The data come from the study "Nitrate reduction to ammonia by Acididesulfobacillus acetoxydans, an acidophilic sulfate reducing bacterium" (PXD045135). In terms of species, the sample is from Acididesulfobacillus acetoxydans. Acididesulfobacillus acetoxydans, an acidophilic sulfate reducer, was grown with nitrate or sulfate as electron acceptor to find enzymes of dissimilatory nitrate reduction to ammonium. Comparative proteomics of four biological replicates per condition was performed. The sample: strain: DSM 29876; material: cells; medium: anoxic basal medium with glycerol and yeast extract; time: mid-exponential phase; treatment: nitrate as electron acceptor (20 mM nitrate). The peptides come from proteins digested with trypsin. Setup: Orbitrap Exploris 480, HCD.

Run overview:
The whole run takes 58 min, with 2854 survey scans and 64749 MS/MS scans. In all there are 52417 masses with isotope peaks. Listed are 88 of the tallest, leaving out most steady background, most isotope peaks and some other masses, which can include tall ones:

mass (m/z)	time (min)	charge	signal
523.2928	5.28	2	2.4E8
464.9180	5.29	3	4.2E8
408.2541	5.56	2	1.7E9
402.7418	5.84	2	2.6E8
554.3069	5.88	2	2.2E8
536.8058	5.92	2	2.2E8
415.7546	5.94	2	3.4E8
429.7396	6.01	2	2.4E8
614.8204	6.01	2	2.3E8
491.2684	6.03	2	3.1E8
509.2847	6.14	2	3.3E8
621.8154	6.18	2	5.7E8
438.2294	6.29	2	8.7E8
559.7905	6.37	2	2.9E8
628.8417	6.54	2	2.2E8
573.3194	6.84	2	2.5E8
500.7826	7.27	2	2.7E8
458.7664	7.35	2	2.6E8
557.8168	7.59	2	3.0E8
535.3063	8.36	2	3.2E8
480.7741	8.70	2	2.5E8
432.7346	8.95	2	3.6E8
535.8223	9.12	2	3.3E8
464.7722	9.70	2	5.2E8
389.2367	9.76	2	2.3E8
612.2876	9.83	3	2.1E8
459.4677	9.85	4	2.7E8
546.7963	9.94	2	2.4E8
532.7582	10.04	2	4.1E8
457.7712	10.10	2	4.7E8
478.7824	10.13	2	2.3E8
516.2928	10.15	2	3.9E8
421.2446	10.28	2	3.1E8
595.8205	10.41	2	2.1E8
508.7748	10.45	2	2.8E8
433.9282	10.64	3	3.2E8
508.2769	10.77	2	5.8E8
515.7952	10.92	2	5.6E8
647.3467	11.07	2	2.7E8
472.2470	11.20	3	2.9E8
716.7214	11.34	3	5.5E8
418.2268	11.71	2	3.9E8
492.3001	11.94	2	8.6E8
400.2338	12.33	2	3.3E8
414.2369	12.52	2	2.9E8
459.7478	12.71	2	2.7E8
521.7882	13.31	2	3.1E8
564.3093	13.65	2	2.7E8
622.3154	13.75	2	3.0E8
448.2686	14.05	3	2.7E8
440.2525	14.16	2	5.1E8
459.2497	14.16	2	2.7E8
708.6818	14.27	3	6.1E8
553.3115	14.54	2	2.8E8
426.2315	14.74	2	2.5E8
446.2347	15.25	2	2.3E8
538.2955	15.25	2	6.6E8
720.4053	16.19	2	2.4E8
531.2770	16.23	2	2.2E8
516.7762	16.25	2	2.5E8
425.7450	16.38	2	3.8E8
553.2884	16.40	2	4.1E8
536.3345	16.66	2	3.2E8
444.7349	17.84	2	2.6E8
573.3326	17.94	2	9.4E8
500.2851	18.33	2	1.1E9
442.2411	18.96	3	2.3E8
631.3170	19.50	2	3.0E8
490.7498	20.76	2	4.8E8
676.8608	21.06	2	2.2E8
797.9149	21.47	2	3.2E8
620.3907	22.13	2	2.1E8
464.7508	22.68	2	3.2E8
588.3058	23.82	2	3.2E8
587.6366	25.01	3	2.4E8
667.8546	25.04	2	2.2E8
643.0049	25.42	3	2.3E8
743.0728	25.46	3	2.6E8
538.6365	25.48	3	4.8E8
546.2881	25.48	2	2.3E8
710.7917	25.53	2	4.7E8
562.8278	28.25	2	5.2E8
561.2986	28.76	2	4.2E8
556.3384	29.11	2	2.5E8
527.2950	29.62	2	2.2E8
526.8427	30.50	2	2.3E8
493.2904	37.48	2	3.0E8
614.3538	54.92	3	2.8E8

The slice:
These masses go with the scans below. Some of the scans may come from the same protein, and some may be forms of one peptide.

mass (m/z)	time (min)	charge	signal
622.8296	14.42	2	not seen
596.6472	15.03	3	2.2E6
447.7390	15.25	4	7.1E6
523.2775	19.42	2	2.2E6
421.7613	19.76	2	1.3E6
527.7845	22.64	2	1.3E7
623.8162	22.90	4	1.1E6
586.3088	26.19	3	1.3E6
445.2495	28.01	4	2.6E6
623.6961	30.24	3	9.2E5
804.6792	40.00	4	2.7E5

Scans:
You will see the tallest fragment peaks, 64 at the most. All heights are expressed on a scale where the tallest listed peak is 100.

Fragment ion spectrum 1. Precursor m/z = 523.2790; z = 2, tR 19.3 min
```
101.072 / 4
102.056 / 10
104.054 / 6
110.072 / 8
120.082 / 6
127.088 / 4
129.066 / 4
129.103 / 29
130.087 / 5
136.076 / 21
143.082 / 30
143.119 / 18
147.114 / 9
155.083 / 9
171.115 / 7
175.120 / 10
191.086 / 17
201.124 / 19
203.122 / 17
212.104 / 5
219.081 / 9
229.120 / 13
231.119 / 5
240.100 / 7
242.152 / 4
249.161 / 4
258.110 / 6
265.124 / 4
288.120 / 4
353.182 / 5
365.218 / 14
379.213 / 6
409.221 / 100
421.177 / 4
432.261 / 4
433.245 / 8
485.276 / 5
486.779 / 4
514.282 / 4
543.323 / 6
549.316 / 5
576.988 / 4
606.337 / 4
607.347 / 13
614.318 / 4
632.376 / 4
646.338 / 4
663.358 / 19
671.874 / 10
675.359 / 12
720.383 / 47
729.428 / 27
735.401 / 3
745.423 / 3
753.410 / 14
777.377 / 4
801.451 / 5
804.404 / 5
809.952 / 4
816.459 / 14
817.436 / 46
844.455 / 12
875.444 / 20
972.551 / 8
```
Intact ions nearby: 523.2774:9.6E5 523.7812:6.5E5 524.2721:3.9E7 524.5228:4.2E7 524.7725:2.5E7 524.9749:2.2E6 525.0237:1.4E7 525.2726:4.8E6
Interpreted peaks: 175.12 is y1, 379.21 is y3, 549.32 is y5, 606.34 is y6, 663.36 is y7, 720.38 is y8, 817.44 is y9, 409.22 is y9^2, 229.12 is b2, 646.34 is y7-NH3, 201.12 is a2, 212.10 is PGG internal, 102.06 is immonium E, 120.08 is immonium F
Top hit: VEPGGGGIFGR
Conf.: confident, 99%
From: DNA helicase II (DEACI_2538, A0A8S0WPQ5)
Looks chimeric with: SMEQIYEGAIKDPAKQGTK, charge 4, m/z 524.27; its peaks: 147.11 is y1, 219.08 is b2, 433.25 is y4, 632.38 is y6, 729.43 is y7, 844.46 is y8, 972.55 is y9

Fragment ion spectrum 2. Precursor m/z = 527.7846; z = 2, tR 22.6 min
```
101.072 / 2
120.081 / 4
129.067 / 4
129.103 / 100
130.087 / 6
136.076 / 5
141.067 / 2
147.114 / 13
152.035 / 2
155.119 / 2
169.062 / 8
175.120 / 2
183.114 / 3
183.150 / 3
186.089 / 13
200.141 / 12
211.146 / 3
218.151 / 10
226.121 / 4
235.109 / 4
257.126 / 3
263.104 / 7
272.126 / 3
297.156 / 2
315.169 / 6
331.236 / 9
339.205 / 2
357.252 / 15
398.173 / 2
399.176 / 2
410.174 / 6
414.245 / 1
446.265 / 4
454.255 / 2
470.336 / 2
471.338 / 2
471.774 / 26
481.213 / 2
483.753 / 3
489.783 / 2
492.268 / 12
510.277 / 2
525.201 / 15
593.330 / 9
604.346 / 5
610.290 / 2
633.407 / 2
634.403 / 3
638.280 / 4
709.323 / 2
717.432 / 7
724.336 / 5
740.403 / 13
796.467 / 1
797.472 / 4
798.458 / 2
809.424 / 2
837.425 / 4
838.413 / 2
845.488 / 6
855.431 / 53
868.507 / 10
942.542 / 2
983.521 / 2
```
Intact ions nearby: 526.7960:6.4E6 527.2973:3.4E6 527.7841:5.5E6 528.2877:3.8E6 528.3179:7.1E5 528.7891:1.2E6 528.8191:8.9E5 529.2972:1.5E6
Interpreted peaks: 147.11 is y1, 218.15 is y2, 331.24 is y3, 446.27 is y4, 593.33 is y5, 740.40 is y6, 855.43 is y7, 983.52 is y8, 492.27 is y8^2, 200.14 is b2, 315.17 is b3, 724.34 is b6, 837.43 is b7, 129.10 is y1-H2O, 130.09 is y1-NH3, 483.75 is y8-NH3^2, 183.11 is b2-NH3, 297.16 is b3-H2O, 809.42 is a7, 410.17 is DFF internal, 525.20 is DFFD internal, 120.08 is immonium F
Top hit: AKDFFDIAK
Conf.: confident, 99%
From: L-threonine 3-dehydrogenase, mitochondrial (DEACI_1360, A0A8S0XVZ4)
Looks chimeric with: GQAYYIPIK, charge 2, m/z 526.80; its peaks: 186.09 is b2, 257.13 is b3, 357.25 is y3, 470.34 is y4, 796.47 is y6

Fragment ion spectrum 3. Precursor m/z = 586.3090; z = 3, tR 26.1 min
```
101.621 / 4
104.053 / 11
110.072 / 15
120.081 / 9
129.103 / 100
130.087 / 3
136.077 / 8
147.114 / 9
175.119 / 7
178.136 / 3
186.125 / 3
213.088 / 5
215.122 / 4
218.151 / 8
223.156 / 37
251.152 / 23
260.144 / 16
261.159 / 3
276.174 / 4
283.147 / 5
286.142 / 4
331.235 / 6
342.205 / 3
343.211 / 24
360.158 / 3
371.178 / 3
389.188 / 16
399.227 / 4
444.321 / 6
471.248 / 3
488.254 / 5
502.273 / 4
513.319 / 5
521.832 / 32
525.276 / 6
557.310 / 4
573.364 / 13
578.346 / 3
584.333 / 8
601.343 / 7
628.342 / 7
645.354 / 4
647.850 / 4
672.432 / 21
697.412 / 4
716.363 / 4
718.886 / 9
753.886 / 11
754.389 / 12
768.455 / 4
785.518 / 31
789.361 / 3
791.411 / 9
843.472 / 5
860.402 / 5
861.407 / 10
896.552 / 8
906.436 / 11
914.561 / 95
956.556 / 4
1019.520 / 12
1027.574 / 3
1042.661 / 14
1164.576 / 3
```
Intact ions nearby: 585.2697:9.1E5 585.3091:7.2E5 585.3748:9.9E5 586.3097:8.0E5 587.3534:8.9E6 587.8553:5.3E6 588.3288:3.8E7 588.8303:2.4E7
Interpreted peaks: 175.12 is y1, 343.21 is y3, 557.31 is y5, 628.34 is y6, 791.41 is y7, 906.44 is y8, 1019.52 is y9, 647.85 is y11^2, 753.89 is y13^2, 251.15 is b2, 223.16 is a2, 286.14 is AVD internal, 360.16 is PDF internal, 488.25 is PDFK internal, 716.36 is PDFKLD internal, 110.07 is immonium H, 120.08 is immonium F, 136.08 is immonium Y, 754.39 is y13^2 iso1
Top hit: HIPDFKLDYAVDPAR
Conf.: confident, 99%
From: L-threonine 3-dehydrogenase, mitochondrial (DEACI_1360, A0A8S0XVZ4)

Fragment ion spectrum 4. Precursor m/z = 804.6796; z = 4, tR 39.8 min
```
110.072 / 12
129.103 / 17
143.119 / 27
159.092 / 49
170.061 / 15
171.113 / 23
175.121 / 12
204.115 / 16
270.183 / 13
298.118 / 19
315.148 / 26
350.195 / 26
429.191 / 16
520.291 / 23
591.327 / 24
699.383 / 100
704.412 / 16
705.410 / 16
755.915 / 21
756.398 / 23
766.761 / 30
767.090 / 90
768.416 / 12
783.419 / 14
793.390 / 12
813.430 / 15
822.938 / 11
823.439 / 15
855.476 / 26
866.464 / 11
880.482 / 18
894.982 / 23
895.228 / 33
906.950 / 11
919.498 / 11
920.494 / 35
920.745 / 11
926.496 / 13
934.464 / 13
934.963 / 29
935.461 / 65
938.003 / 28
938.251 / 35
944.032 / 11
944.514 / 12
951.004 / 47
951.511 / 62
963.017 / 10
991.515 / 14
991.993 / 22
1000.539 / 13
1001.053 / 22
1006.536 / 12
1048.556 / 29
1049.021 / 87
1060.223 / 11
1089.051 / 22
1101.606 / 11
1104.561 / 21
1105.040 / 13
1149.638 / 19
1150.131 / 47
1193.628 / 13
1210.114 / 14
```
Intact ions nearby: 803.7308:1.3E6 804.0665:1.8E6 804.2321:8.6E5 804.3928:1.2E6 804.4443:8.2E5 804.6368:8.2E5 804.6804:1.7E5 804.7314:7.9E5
Interpreted peaks: 175.12 is y1, 699.38 is y6, 350.20 is y6^2, 855.48 is y8, 1089.05 is b21^2, 1193.63 is y12-H2O, 110.07 is immonium H, 159.09 is immonium W
Top hit: GGAEWLADQLHGKGNIILMDGLAGVPAENIR
Conf.: possible, 60%
From: Periplasmic binding protein domain (DEACI_3315, A0A8S0XCM3), if the peptide is right

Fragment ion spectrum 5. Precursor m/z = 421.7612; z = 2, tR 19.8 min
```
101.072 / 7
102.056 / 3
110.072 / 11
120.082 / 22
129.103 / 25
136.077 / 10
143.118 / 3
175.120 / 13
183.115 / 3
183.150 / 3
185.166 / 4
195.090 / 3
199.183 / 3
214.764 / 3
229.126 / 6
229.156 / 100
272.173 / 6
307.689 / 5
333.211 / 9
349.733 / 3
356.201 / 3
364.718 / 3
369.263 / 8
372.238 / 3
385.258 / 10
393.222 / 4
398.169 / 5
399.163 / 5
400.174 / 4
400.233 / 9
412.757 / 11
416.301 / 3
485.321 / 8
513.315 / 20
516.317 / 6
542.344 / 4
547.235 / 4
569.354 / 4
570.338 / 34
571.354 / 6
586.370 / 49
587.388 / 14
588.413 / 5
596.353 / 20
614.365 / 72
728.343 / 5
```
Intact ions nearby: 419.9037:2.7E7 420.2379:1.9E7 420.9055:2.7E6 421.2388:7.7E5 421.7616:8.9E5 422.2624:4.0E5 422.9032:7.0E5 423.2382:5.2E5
Interpreted peaks: 175.12 is y1, 272.17 is y2, 385.26 is y3, 571.35 is b6, 143.12 is a2, 412.76 is p-H2O^2
Top hit: VATVSLPR
Conf.: probable, 90%
From: Trypsin (P00761, Sus scrofa), a common contaminant

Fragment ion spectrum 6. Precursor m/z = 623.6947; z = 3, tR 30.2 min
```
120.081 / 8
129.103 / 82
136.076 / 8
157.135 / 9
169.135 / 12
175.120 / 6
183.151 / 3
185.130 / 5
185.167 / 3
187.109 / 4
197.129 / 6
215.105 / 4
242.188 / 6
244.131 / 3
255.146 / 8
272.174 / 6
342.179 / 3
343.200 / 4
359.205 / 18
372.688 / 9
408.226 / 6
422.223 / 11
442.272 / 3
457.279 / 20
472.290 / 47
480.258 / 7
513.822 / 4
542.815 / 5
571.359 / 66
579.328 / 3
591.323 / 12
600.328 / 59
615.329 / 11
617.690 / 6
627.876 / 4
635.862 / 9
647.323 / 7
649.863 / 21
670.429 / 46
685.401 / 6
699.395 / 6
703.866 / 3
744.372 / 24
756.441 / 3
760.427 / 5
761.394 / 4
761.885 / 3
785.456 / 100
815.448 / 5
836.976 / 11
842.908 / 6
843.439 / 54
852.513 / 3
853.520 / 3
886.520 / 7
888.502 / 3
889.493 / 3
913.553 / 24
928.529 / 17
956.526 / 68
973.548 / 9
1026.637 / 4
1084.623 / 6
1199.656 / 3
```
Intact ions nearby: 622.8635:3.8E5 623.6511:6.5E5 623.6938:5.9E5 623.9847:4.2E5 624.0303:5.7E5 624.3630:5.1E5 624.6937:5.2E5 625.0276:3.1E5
Interpreted peaks: none
Top hit: not identified

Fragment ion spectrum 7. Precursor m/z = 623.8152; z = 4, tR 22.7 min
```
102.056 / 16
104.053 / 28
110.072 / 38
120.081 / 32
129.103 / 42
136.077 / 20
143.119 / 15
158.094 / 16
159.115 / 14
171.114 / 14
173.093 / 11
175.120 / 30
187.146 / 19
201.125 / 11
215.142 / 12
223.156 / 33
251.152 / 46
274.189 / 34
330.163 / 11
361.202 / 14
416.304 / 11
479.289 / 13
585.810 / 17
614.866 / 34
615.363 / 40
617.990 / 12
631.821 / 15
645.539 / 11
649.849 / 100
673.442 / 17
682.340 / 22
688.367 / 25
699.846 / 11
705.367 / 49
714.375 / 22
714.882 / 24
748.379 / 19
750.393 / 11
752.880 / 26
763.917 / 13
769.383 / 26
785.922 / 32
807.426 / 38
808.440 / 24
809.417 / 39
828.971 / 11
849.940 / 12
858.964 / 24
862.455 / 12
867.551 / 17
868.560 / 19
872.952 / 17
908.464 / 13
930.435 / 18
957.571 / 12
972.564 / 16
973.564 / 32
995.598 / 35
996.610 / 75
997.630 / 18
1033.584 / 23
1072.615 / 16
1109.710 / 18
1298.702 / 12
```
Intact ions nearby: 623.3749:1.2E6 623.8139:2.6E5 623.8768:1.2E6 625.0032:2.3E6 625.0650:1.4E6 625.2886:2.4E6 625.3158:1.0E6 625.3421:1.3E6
Interpreted peaks: 416.30 is y3, 673.44 is y5, 957.57 is y7, 479.29 is y7^2, 1298.70 is y10, 649.85 is y10^2, 714.38 is y11^2, 807.43 is y13^2, 872.95 is y14^2, 908.46 is y15^2, 129.10 is y1-H2O, 705.37 is y11-H2O^2, 158.09 is a2, 102.06 is immonium E, 104.05 is immonium M, 110.07 is immonium H, 120.08 is immonium F, 136.08 is immonium Y, 714.88 is y11^2 iso1
Top hit: NAYNITAMSVEPEDFHKEIRK
Conf.: probable, 90%
From: L-threonine 3-dehydrogenase, mitochondrial (DEACI_1360, A0A8S0XVZ4)

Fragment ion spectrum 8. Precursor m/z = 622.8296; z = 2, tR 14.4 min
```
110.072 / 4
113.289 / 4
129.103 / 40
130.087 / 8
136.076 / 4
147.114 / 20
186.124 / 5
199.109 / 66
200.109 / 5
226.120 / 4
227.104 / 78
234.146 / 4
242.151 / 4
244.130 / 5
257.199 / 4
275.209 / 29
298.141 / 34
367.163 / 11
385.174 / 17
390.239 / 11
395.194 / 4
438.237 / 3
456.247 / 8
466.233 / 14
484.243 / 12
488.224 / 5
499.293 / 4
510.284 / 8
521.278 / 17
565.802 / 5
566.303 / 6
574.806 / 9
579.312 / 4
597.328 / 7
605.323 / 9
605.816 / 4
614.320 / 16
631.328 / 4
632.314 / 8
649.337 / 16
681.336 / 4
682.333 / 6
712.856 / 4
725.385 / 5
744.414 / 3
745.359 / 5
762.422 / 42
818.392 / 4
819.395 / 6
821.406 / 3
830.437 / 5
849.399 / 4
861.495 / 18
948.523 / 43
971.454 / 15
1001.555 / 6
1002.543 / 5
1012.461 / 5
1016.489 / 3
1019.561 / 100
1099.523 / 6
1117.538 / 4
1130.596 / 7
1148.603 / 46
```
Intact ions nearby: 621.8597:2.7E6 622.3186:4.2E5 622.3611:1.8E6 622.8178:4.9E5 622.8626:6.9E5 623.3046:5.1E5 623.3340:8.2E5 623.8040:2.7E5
Interpreted peaks: none
Top hit: no reliable match

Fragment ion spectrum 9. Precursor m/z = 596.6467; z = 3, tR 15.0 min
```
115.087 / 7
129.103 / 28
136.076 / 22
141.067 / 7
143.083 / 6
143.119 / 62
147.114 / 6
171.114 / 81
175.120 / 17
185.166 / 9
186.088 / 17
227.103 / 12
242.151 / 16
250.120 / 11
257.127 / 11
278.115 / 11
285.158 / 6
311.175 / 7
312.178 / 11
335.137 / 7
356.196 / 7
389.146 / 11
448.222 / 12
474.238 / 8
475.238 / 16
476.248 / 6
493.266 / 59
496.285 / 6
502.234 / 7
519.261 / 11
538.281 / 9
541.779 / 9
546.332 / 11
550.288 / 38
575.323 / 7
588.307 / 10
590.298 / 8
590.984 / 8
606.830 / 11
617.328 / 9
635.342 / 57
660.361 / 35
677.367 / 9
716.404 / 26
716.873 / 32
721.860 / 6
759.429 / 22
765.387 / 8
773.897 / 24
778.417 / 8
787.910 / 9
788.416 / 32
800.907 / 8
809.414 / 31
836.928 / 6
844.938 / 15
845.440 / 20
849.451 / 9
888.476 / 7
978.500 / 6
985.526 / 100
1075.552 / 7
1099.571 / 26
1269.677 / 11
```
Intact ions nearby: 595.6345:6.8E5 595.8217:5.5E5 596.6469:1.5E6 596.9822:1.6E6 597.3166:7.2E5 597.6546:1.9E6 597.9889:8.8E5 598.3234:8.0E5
Interpreted peaks: 175.12 is y1, 312.18 is y2, 660.36 is y5, 759.43 is y6, 888.48 is y7, 985.53 is y8, 493.27 is y8^2, 1099.57 is y9, 550.29 is y9^2, 606.83 is y10^2, 1269.68 is y11, 635.34 is y11^2, 716.87 is y12^2, 773.90 is y13^2, 809.41 is y14^2, 844.94 is y15^2, 171.11 is b2, 242.15 is b3, 356.20 is b4, 519.26 is b5, 541.78 is y9-NH3^2, 765.39 is y13-NH3^2, 800.91 is y14-NH3^2, 502.23 is b5-NH3, 143.12 is a2, 115.09 is AA-CO internal, 143.08 is AA internal, 186.09 is AN internal, 227.10 is PE internal, 250.12 is NY-CO internal, 257.13 is AAN internal, 278.12 is NY internal, 285.16 is GLN internal, 335.14 is NYG internal, 448.22 is NYGL internal, 136.08 is immonium Y, 845.44 is y15^2 iso1
Top hit: VAANYGLNPEVGKYHR
Conf.: confident, 99%
From: DNA helicase II (DEACI_2538, A0A8S0WPQ5)

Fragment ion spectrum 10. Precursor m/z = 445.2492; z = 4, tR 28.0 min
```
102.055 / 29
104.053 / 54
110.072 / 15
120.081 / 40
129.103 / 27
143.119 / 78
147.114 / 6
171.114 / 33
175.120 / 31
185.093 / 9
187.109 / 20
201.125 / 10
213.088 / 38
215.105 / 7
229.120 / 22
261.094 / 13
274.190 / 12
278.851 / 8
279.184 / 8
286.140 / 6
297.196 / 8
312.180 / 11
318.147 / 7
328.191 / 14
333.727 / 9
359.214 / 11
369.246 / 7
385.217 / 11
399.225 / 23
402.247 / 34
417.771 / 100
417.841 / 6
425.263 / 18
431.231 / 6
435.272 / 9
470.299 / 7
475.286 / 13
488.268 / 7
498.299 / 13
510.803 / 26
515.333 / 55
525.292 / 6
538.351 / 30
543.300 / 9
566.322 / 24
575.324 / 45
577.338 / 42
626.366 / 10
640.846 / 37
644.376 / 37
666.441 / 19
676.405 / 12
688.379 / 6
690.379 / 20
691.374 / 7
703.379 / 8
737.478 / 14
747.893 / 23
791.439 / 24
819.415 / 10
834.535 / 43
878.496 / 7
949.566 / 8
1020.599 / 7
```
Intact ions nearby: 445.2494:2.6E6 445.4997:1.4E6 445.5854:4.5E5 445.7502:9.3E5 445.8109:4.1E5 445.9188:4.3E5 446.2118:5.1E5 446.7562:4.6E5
Interpreted peaks: 175.12 is y1, 312.18 is y2, 425.26 is y3, 538.35 is y4, 666.44 is y5, 333.73 is y5^2, 737.48 is y6, 369.25 is y6^2, 834.54 is y7, 417.77 is y7^2, 278.85 is y7^3, 949.57 is y8, 475.29 is y8^2, 1020.60 is y9, 510.80 is y9^2, 575.32 is y10^2, 640.85 is y11^2, 690.38 is y12^2, 747.89 is y13^2, 171.11 is b2, 399.23 is b4, 498.30 is b5, 566.32 is y10-H2O^2, 143.12 is a2, 470.30 is a5, 185.09 is DP-CO internal, 187.11 is DV-CO internal, 201.13 is ID-CO internal, 213.09 is DP internal, 215.11 is DV internal, 229.12 is ID internal, 261.09 is ME internal, 297.20 is PAK internal, 328.19 is VID internal, 102.06 is immonium E, 104.05 is immonium M, 110.07 is immonium H, 279.18 is y7^3 iso1
Top hit: AVIDVMEADPAKLIHR
Conf.: confident, 99%
From: L-threonine 3-dehydrogenase, mitochondrial (DEACI_1360, A0A8S0XVZ4)
Looks chimeric with: MKVPSFELQVR, charge 3, m/z 445.25; its peaks: 274.19 is y2, 359.21 is b3, 402.25 is y3, 515.33 is y4, 543.30 is b5, 644.38 is y5, 819.42 is b7

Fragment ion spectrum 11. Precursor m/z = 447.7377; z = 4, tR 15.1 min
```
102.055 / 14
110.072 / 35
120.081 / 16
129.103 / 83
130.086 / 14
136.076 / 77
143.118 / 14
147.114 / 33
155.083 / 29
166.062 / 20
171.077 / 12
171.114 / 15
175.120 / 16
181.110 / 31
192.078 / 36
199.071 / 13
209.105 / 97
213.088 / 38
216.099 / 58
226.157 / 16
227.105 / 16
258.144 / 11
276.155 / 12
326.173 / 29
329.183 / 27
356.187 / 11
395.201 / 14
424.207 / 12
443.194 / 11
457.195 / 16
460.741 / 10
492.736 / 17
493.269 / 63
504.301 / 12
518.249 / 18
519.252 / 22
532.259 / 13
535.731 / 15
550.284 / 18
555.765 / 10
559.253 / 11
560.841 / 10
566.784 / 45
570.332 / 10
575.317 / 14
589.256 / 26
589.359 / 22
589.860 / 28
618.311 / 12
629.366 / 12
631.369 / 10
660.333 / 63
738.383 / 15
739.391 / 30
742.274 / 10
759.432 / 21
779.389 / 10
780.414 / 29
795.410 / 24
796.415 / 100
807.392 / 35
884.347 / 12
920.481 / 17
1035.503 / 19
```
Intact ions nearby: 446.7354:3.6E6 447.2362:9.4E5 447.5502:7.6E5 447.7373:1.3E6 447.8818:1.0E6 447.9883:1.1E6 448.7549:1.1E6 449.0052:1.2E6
The same neutral mass as scan 9, in a different charge state and at about the same time. Shared peaks include scan 9's b2, b4, b5, y1, y6, y8^2 and y9^2.
Interpreted peaks: 175.12 is y1, 759.43 is y6, 493.27 is y8^2, 329.18 is y8^3, 550.28 is y9^2, 171.11 is b2, 356.19 is b4, 519.25 is b5, 807.39 is b15^2, 559.25 is b6-NH3, 143.12 is a2, 326.17 is PEV internal, 102.06 is immonium E, 110.07 is immonium H, 136.08 is immonium Y
Top hit: VAANYGLNPEVGKYHR
Conf.: probable, 90%
From: DNA helicase II (DEACI_2538, A0A8S0WPQ5)

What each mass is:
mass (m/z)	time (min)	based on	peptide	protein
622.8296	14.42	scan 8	unlabelled	-
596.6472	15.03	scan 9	VAANYGLNPEVGKYHR	DNA helicase II (A0A8S0WPQ5)
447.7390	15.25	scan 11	VAANYGLNPEVGKYHR	DNA helicase II (A0A8S0WPQ5)
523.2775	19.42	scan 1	VEPGGGGIFGR	DNA helicase II (A0A8S0WPQ5)
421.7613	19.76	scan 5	VATVSLPR	Trypsin (P00761) of Sus scrofa, a contaminant
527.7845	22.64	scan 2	AKDFFDIAK	L-threonine 3-dehydrogenase, mitochondrial (A0A8S0XVZ4)
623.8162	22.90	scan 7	NAYNITAMSVEPEDFHKEIRK	L-threonine 3-dehydrogenase, mitochondrial (A0A8S0XVZ4)
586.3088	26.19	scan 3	HIPDFKLDYAVDPAR	L-threonine 3-dehydrogenase, mitochondrial (A0A8S0XVZ4)
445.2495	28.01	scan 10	AVIDVMEADPAKLIHR	L-threonine 3-dehydrogenase, mitochondrial (A0A8S0XVZ4)
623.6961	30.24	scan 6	unlabelled	-
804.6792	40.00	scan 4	GGAEWLADQLHGKGNIILMDGLAGVPAENIR (uncertain)	Periplasmic binding protein domain (A0A8S0XCM3), if the peptide is right

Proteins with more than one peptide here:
- Scans 1, 9 and 11: 2 peptides of DNA helicase II (DEACI_2538, A0A8S0WPQ5). These scans cover residues 242-257 and 379-389 of its 395 residues.
- Scans 2, 3, 7 and 10: 4 peptides of L-threonine 3-dehydrogenase, mitochondrial (DEACI_1360, A0A8S0XVZ4). These scans cover residues 57-65 and 221-272 of its 319 residues.